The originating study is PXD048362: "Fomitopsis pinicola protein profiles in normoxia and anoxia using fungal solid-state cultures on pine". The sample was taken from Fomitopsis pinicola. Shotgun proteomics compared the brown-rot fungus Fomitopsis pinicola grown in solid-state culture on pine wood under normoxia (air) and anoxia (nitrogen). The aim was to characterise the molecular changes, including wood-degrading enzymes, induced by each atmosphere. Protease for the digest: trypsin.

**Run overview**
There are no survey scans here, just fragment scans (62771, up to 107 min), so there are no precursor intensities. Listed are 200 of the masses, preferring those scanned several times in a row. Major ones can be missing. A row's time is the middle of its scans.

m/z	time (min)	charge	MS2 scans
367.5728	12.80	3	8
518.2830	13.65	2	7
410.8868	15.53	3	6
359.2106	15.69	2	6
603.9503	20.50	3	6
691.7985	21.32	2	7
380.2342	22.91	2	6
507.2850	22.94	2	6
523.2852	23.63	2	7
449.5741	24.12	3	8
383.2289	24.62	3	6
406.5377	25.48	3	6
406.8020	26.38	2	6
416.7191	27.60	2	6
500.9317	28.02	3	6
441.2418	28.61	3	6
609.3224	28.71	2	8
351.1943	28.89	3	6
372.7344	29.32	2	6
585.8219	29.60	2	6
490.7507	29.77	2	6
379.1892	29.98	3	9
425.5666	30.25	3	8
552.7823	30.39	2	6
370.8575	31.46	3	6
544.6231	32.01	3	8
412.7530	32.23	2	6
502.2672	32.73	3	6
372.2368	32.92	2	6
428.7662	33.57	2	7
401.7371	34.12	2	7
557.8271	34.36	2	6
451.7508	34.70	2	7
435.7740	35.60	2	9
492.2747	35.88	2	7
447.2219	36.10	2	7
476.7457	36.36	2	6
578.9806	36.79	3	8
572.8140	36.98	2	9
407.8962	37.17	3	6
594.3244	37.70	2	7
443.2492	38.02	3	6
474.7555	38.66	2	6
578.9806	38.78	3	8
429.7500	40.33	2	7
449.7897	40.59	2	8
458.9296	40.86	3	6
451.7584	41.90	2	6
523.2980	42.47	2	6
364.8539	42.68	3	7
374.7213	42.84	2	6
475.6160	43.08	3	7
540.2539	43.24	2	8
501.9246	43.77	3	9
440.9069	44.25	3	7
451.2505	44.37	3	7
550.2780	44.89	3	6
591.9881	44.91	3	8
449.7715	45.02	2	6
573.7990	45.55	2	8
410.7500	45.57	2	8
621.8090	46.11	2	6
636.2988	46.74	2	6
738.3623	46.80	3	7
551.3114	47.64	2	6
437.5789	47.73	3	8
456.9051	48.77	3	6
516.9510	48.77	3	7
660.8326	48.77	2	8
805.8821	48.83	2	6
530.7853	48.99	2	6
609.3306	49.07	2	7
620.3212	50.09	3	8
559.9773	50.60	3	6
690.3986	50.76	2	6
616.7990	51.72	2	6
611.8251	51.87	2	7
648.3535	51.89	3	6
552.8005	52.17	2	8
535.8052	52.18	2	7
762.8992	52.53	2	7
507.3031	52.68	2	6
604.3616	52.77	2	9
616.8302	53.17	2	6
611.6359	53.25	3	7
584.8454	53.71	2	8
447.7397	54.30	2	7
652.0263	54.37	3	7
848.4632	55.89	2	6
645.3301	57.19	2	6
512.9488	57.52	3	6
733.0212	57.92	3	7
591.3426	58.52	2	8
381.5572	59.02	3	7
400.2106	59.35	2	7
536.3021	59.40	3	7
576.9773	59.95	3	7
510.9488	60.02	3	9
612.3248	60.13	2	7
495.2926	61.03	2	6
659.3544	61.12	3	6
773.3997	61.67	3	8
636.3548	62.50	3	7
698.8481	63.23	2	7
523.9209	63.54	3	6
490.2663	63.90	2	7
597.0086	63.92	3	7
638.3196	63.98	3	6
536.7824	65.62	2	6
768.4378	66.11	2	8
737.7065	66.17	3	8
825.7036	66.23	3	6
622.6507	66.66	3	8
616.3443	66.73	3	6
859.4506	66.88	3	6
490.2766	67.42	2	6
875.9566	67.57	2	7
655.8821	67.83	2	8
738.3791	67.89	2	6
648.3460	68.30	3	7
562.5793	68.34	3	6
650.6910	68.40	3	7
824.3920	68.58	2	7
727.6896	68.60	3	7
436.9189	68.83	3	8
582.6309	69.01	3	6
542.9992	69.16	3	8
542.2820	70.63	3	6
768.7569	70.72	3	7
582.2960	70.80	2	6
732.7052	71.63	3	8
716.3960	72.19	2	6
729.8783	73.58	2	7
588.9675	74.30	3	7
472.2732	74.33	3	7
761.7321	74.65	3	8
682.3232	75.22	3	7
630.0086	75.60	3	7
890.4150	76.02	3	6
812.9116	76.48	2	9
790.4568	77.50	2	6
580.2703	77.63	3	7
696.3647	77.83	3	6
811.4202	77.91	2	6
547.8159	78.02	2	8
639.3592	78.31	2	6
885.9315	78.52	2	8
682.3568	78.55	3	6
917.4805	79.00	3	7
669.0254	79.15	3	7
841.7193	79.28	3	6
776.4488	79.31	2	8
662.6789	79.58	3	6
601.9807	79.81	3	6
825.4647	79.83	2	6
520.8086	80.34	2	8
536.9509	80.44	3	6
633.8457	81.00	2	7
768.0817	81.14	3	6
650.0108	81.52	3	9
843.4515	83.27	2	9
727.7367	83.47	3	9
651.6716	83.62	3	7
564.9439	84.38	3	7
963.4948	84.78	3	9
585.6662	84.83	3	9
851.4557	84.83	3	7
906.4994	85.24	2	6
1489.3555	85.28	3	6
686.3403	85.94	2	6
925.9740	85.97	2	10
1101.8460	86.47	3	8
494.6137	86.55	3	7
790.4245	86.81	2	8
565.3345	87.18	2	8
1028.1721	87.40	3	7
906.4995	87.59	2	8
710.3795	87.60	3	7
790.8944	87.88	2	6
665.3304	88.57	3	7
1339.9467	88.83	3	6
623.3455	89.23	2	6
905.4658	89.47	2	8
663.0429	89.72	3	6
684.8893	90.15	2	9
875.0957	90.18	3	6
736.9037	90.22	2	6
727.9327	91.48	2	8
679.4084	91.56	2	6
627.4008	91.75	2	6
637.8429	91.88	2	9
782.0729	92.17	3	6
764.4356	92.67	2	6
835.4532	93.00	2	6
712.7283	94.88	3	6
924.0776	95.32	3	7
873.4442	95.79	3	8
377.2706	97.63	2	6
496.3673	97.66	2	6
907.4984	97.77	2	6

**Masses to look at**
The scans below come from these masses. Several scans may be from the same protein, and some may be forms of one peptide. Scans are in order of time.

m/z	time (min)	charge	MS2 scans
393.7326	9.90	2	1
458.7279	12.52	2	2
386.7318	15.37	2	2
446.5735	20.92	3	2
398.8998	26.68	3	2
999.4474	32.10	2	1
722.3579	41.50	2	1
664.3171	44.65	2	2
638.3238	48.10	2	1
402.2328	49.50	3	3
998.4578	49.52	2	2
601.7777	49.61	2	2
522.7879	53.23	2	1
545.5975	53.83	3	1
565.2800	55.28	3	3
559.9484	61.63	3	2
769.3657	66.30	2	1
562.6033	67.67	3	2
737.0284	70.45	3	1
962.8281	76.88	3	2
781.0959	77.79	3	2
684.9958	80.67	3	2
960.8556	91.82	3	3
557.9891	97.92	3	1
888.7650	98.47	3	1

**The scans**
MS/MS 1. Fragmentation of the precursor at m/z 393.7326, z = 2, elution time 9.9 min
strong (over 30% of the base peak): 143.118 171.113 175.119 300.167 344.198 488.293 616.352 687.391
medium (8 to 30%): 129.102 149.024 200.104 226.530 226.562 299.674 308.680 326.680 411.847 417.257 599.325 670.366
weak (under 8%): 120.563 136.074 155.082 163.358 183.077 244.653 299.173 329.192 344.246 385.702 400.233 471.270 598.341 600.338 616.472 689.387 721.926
Likeliest peptide: VAQANKR [firm, 98%]
Assignments: {"616.352": "y5", "488.293": "y4", "687.391": "y6", "143.118": "a2", "344.198": "y6++", "300.167": "y5-NH3++", "171.113": "b2", "175.119": "y1", "599.325": "y5-NH3", "308.680": "y5++", "200.104": "int(AQ)", "417.257": "y3", "670.366": "y6-NH3", "400.233": "y3-NH3", "299.173": "b3", "471.270": "y4-NH3", "244.653": "y4++"}

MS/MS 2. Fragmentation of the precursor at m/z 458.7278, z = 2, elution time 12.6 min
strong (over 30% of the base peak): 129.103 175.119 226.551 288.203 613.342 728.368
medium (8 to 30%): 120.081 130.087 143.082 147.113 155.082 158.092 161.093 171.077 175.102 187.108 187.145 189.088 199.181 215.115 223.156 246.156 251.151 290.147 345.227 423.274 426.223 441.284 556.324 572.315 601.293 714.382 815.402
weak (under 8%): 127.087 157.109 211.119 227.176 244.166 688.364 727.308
Likeliest peptide: TSDGPNGIR [firm, 99%]
Assignments: {"175.119": "y1", "288.203": "y2", "613.342": "y6", "728.368": "y7", "161.093": "a2", "158.092": "y1-NH3", "189.088": "b2", "815.402": "y8", "556.324": "y5", "155.082": "int(GP)", "171.077": "b2-H2O", "345.227": "y3", "127.087": "int(GP-CO)", "157.109": "y1-H2O"}

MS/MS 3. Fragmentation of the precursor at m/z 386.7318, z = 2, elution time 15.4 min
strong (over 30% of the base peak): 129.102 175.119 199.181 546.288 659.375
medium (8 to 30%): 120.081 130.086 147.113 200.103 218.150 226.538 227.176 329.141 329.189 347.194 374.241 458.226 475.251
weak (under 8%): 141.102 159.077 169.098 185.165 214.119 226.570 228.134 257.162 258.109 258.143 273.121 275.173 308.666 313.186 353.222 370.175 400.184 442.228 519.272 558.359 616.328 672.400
Likeliest peptide: LLAQEAK [firm, 98%]
Assignments: {"546.288": "y5", "199.181": "a2", "659.375": "y6", "129.102": "y1-H2O", "218.150": "y2", "200.103": "int(AQ)", "147.113": "y1", "347.194": "y3", "227.176": "b2", "458.226": "y4-NH3", "475.251": "y4", "130.086": "y1-NH3", "400.184": "int(AQEA)", "313.186": "int(LAQ)", "258.109": "int(QE)", "442.228": "int(LAQE)"}

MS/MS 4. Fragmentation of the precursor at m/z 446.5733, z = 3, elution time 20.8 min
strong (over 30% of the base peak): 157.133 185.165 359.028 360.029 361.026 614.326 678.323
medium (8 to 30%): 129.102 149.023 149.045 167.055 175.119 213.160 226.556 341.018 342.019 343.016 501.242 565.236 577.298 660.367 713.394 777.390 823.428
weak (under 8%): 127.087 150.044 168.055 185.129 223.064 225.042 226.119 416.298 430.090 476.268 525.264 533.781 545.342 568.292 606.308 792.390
Likeliest peptide: ALSDKYDELKR [firm, 99%]
Assignments: {"157.133": "a2", "823.428": "y6", "577.298": "y9++", "660.367": "y5", "175.119": "y1", "476.268": "y7++", "185.129": "b2", "533.781": "y8++", "545.342": "y4", "568.292": "y9-H2O++", "416.298": "y3", "525.264": "y8-NH3++"}

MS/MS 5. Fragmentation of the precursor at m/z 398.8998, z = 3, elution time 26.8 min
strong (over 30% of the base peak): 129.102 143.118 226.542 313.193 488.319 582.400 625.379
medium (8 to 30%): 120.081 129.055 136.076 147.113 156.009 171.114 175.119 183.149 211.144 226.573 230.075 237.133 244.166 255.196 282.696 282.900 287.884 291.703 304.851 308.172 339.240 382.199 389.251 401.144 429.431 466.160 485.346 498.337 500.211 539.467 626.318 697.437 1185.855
Likeliest peptide: NDGNVLPLKPK [firm, 99%]
Assignments: {"129.102": "y1-H2O", "582.400": "y5", "500.211": "b5", "244.166": "y2", "401.144": "b4", "147.113": "y1", "291.703": "y5++", "230.075": "b2", "485.346": "y4"}

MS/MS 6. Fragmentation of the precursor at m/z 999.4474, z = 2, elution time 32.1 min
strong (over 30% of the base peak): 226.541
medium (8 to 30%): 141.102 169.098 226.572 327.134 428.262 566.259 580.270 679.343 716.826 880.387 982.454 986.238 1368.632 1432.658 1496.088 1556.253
Likeliest peptide: APAPNDPDETVM[Oxidation]DSNPGVR [tentative, 60%]; something unlisted [tentative, 40%]
Assignments: {"716.826": "y13++", "327.134": "int(PND)", "566.259": "b6", "141.102": "a2", "428.262": "y4", "169.098": "b2"}

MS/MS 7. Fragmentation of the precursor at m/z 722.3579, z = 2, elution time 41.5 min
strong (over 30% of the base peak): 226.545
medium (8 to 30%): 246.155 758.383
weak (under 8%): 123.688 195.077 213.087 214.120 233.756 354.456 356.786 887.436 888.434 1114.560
Likeliest peptide: ETVNLESNPVDAR [good, 90%]
Assignments: {"758.383": "y7", "246.155": "y2", "213.087": "b2-H2O", "1114.560": "y10", "887.436": "y8"}

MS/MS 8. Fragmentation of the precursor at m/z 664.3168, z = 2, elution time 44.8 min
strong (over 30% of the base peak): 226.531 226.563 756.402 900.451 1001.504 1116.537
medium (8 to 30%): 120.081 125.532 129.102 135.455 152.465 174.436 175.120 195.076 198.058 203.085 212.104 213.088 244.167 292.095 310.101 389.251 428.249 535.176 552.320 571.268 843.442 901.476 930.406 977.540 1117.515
Likeliest peptide: NPDTGSGFYITR [firm, 99%]
Assignments: {"1001.504": "y9", "900.451": "y8", "756.402": "y6", "1116.537": "y10", "843.442": "y7", "213.088": "int(PD)", "212.104": "b2", "552.320": "y4", "195.076": "b2-NH3", "175.120": "y1", "120.081": "imm(F)", "389.251": "y3", "310.101": "b3-NH3"}

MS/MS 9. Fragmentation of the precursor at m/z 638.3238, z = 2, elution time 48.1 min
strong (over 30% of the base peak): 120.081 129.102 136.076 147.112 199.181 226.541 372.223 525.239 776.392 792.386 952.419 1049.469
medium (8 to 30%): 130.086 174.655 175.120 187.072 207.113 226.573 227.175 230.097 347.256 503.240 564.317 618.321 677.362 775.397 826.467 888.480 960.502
Likeliest peptide: IIPC[Carbamidomethyl]DFGTPGAK [firm, 99%]
Assignments: {"525.239": "y10++", "199.181": "a2", "952.419": "y9", "129.102": "y1-H2O", "372.223": "y4", "147.112": "y1", "1049.469": "y10", "120.081": "imm(F)", "792.386": "y8", "677.362": "y7", "130.086": "y1-NH3", "227.175": "b2"}

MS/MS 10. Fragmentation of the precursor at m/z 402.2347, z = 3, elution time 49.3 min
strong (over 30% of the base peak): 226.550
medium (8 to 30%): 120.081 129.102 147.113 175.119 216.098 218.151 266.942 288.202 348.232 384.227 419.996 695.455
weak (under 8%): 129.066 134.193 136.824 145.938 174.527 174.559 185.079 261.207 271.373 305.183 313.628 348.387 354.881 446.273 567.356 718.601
Likeliest peptide: no reliable match

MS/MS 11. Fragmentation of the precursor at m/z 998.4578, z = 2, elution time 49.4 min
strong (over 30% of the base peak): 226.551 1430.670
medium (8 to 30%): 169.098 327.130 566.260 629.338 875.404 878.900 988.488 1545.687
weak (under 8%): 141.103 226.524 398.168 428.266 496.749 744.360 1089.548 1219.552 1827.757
Likeliest peptide: no confident match

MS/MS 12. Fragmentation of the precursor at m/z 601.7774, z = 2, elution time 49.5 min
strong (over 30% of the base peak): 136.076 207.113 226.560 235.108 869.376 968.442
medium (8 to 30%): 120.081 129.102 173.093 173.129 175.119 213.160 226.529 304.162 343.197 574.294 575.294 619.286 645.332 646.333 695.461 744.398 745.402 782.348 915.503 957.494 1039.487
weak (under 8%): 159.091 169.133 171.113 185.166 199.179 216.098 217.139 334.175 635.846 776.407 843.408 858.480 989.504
Likeliest peptide: YAVSYWEER [firm, 99%]
Assignments: {"136.076": "imm(Y)", "869.376": "y6", "207.113": "a2", "235.108": "b2", "968.442": "y7", "175.119": "y1", "782.348": "y5", "1039.487": "y8", "619.286": "y4", "304.162": "y2", "171.113": "int(AV)", "334.175": "b3", "159.091": "imm(W)"}

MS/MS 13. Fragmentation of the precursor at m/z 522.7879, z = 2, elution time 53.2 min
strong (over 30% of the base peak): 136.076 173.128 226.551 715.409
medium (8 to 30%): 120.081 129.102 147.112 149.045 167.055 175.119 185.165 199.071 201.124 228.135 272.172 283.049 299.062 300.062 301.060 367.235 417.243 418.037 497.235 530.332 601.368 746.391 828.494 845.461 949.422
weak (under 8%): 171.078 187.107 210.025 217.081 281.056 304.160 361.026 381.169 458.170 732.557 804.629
Likeliest peptide: ESLNAILER [firm, 99%]
Assignments: {"715.409": "y6", "175.119": "y1", "417.243": "y3", "530.332": "y4", "601.368": "y5", "199.071": "b2-H2O", "828.494": "y7", "497.235": "b5-H2O", "304.160": "y2", "217.081": "b2"}

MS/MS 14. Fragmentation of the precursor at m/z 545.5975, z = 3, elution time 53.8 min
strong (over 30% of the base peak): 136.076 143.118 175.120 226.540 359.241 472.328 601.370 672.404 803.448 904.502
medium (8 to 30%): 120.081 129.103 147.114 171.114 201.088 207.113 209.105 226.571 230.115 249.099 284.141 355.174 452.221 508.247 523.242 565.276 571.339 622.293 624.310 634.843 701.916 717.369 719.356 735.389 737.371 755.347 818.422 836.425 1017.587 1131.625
Likeliest peptide: YAKPWAYMTAYNR [good, 90%]
Assignments: {"136.076": "imm(Y)", "175.120": "y1", "624.310": "y5", "755.347": "y6", "717.369": "b6", "355.174": "int(PWA)", "452.221": "y3", "207.113": "a2"}

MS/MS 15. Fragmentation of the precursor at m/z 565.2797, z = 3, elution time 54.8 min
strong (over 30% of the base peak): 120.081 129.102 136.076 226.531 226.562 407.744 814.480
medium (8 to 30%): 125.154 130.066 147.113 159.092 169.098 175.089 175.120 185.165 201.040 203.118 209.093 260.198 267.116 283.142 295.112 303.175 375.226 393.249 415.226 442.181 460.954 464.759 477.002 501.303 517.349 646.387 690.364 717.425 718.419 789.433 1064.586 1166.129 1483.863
Likeliest peptide: M[Oxidation]FFSTSYPAELTKR [firm, 99%]
Assignments: {"136.076": "imm(Y)", "814.480": "y7", "120.081": "imm(F)", "407.744": "y7++", "267.116": "a2", "717.425": "y6", "175.120": "y1", "295.112": "b2", "1064.586": "y9", "517.349": "y4", "646.387": "y5", "442.181": "b3", "169.098": "int(PA)"}

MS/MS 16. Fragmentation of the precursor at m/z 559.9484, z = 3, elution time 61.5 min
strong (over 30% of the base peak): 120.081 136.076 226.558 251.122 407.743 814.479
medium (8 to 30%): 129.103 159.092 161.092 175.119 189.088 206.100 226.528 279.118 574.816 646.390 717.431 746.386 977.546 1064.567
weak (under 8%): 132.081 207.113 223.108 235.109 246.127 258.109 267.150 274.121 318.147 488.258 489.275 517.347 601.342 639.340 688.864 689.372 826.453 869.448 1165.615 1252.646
Against scan 15, the neutral mass is about 15.99 Da lighter. Recurring here: that scan's y1, y4, y5, y6, y7, y7++ and y9. Moved by the same mass: scan 15's b2 to 279.118.
Likeliest peptide: MFFSTSYPAELTKR [firm, 99%]
Assignments: {"814.479": "y7", "251.122": "a2", "136.076": "imm(Y)", "120.081": "imm(F)", "407.743": "y7++", "175.119": "y1", "717.431": "y6", "977.546": "y8", "279.118": "b2", "1064.567": "y9", "189.088": "int(ST)", "161.092": "int(ST-CO)", "646.390": "y5", "235.109": "int(FS)", "1252.646": "y11", "1165.615": "y10", "489.275": "y8++", "517.347": "y4", "207.113": "int(FS-CO)"}

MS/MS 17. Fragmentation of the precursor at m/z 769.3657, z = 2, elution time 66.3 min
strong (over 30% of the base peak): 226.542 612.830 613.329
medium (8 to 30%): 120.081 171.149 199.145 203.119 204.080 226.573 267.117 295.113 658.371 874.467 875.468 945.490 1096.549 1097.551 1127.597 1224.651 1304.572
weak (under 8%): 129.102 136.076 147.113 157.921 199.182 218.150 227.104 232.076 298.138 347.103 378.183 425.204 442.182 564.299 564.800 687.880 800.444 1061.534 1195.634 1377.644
Likeliest peptide: M[Oxidation]FFSTSYPAELTK [good, 90%]
Assignments: {"267.117": "a2", "295.113": "b2", "120.081": "imm(F)", "1097.551": "y10 13C", "1096.549": "y10", "442.182": "b3", "147.113": "y1", "378.183": "b3-CH4SO", "136.076": "imm(Y)", "129.102": "y1-H2O"}

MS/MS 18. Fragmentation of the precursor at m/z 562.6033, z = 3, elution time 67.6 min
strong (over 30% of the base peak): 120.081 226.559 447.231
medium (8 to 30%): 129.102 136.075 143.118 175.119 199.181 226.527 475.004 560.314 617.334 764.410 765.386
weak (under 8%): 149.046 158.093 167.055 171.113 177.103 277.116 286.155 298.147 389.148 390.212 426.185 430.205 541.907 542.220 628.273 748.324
Likeliest peptide: EKDC[Carbamidomethyl]LFEFGLGSAGR [good, 90%]
Assignments: {"120.081": "imm(F)", "447.231": "y5", "617.334": "y7", "764.410": "y8", "560.314": "y6", "143.118": "int(GL-CO)", "175.119": "y1", "389.148": "int(DC[Carbamidomethyl]L)", "277.116": "int(FE)", "390.212": "y4", "158.093": "y1-NH3", "171.113": "int(GL)", "430.205": "y5-NH3", "628.273": "b5-H2O", "286.155": "y3-NH3"}

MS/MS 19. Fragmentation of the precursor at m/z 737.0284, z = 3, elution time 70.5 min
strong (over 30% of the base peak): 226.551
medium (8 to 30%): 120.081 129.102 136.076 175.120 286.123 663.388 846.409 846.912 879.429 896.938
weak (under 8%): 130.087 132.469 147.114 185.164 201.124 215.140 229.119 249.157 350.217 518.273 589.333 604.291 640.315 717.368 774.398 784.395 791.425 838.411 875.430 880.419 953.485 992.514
Likeliest peptide: ATMLTPSLDYDIFTHDGRR [good, 90%]
Assignments: {"846.912": "y14++ 13C", "846.409": "y14++", "896.938": "y15++", "136.076": "imm(Y)", "175.120": "y1", "286.123": "b3-H2O", "120.081": "imm(F)", "640.315": "y5", "953.485": "y16++", "518.273": "b5"}

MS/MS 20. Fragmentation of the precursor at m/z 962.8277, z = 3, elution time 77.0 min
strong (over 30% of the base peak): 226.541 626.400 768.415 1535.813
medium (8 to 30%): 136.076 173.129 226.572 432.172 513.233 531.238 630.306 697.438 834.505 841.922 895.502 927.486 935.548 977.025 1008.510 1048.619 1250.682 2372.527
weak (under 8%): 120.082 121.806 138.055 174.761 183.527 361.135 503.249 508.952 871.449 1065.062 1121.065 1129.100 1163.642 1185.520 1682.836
Likeliest peptide: VTGSDAIQ[Deamidated]LYVAMPSTSDLTHAPLQLR picked at isotope +1 [fair, 80%]; VTGSDAIQLYVAMPSTSDLTHAPLQLR picked at isotope +2 [speculative, 10%]
The extra dalton could be deamidation or an isotope peak.
Assignments (best match): {"1535.813": "y14", "626.400": "y5", "768.415": "y14++", "697.438": "y6", "136.076": "imm(Y)", "531.238": "b6", "1250.682": "y11", "935.548": "y8", "834.505": "y7", "173.129": "a2", "1048.619": "y9", "513.233": "b6-H2O", "1163.642": "y10", "503.249": "a6", "361.135": "int(TGSD)"}

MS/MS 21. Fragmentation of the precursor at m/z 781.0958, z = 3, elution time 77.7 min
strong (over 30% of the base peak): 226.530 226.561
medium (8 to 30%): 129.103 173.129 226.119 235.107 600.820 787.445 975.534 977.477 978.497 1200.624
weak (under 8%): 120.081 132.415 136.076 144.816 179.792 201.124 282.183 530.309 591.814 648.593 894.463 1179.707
Likeliest peptide: ISVPTSAGTLTIPQTSGSIALNGR [tentative, 60%]; something unlisted [tentative, 40%]
Assignments: {"1200.624": "y12", "975.534": "y10", "787.445": "y8", "173.129": "a2", "600.820": "y12++", "201.124": "b2", "530.309": "y5", "282.183": "b3-H2O", "591.814": "y12-H2O++"}

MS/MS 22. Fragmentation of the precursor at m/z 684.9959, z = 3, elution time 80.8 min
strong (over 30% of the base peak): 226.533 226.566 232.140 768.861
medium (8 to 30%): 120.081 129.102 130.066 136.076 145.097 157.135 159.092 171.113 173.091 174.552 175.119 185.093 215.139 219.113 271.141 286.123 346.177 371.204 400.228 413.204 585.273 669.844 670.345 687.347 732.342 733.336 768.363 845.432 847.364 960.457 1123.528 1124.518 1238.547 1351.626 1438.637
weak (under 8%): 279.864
Likeliest peptide: ATMLTPSLDYDIFTHDGR [firm, 99%]
Assignments: {"232.140": "y2", "768.861": "y13++ 13C", "120.081": "imm(F)", "286.123": "b3-H2O", "768.363": "y13++", "136.076": "imm(Y)", "732.342": "y6", "960.457": "y8", "585.273": "y5", "1238.547": "y10", "413.204": "int(PSLD)", "1351.626": "y11", "1123.528": "y9", "145.097": "a2", "1438.637": "y12", "185.093": "int(PS)", "215.139": "int(LT)", "175.119": "y1", "845.432": "y7", "173.091": "b2", "346.177": "int(TML)"}

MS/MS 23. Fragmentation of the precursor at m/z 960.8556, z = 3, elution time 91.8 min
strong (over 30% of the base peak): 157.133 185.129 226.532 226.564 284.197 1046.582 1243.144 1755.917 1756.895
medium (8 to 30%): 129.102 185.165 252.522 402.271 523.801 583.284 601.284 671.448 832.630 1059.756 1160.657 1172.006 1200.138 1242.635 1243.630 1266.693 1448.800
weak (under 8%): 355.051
Likeliest peptide: AIVLSGGGSAALKPSYFTNPYDGLVAALK [good, 90%]
Assignments: {"185.129": "b2", "284.197": "b3", "157.133": "a2", "1755.917": "y16", "1046.582": "y10", "1243.144": "y25++ 13C", "129.102": "y1-H2O", "1242.635": "y25++", "671.448": "y7", "523.801": "y10++", "402.271": "y4"}

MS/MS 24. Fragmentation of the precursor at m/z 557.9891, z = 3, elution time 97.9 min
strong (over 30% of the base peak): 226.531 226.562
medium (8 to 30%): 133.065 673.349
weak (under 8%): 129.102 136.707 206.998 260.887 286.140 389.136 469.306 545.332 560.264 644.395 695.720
Likeliest peptide: KSTNEILELVVDALK [good, 90%]
Assignments: {"673.349": "b6", "129.102": "y1-H2O", "545.332": "y5", "644.395": "y6", "560.264": "b5"}

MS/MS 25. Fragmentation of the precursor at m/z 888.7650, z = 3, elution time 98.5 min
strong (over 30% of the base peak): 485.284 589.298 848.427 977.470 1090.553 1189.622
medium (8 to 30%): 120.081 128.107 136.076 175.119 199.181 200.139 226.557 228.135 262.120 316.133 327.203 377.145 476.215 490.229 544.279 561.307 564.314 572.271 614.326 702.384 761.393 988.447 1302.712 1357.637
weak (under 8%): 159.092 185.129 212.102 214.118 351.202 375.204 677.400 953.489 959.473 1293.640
Likeliest peptide: LASEADAVIAVVGLNADWETEGYDR [tentative, 60%]; something unlisted [tentative, 40%]
Assignments: {"136.076": "imm(Y)", "175.119": "y1", "159.092": "imm(W)", "185.129": "b2"}

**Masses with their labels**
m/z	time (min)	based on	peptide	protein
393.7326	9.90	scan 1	VAQANKR	beta-glucosidase (S8DU32)
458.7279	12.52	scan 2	TSDGPNGIR	beta-glucosidase (S8DU32)
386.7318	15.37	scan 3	LLAQEAK	beta-glucosidase (S8DU32)
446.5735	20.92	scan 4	ALSDKYDELKR	beta-galactosidase (S8EYH2)
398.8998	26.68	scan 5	NDGNVLPLKPK	beta-glucosidase (S8DU32)
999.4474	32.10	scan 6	APAPNDPDETVM[Oxidation]DSNPGVR (uncertain)	beta-glucosidase (S8DU32), if the peptide is right
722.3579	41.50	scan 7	ETVNLESNPVDAR	PRP1 splicing factor N-terminal domain-containing protein (S8EQ28)
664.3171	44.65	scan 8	NPDTGSGFYITR	beta-galactosidase (S8EYH2)
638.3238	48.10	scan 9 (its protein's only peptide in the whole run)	IIPC[Carbamidomethyl]DFGTPGAK	NAD-binding protein (S8E8I8) (rests on one peptide)
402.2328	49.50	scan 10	no label	-
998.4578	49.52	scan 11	no label	-
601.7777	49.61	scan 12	YAVSYWEER	beta-glucosidase (S8DU32)
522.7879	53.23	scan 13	ESLNAILER	PRP1 splicing factor N-terminal domain-containing protein (S8EQ28)
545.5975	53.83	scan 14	YAKPWAYMTAYNR	beta-glucosidase (S8DU32)
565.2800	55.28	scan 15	M[Oxidation]FFSTSYPAELTKR	beta-glucosidase (S8DU32)
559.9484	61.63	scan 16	MFFSTSYPAELTKR	beta-glucosidase (S8DU32)
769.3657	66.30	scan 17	M[Oxidation]FFSTSYPAELTK	beta-glucosidase (S8DU32)
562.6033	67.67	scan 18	EKDC[Carbamidomethyl]LFEFGLGSAGR	beta-glucosidase (S8DU32)
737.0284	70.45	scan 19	ATMLTPSLDYDIFTHDGRR	beta-glucosidase (S8DU32)
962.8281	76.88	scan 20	VTGSDAIQ[Deamidated]LYVAMPSTSDLTHAPLQLR picked at isotope +1 (uncertain)	beta-glucosidase (S8DU32)
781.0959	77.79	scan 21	ISVPTSAGTLTIPQTSGSIALNGR (uncertain)	beta-galactosidase (S8EYH2), if the peptide is right
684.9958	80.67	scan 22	ATMLTPSLDYDIFTHDGR	beta-glucosidase (S8DU32)
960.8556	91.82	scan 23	AIVLSGGGSAALKPSYFTNPYDGLVAALK	beta-glucosidase (S8DU32)
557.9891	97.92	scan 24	KSTNEILELVVDALK	PRP1 splicing factor N-terminal domain-containing protein (S8EQ28)
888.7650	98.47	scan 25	LASEADAVIAVVGLNADWETEGYDR (uncertain)	beta-glucosidase (S8DU32), if the peptide is right

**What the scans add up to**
- Scans 1, 2, 3, 5, 12, 14, 15, 16, 17, 18, 19, 20, 22 and 23: 13 peptides of beta-glucosidase (FOMPIDRAFT_80649, S8DU32, Fomitopsis schrenkii). These scans cover residues 48-56, 91-97, 189-201, 329-339, 355-383, 399-417, 449-462, 475-489, 620-626, 764-790 and 813-821 of its 862 residues. Scans 6 and 25 may belong here too.
- Scans 4 and 8: 2 peptides of beta-galactosidase (FOMPIDRAFT_1152995, S8EYH2, Fomitopsis schrenkii). These scans cover residues 380-390 and 431-442 of its 1015 residues. Scan 21 may belong here too.
- Scans 7, 13 and 24: 3 peptides of PRP1 splicing factor N-terminal domain-containing protein (FOMPIDRAFT_1155763, S8EQ28, Fomitopsis schrenkii). These scans cover residues 380-392, 575-583 and 908-922 of its 922 residues.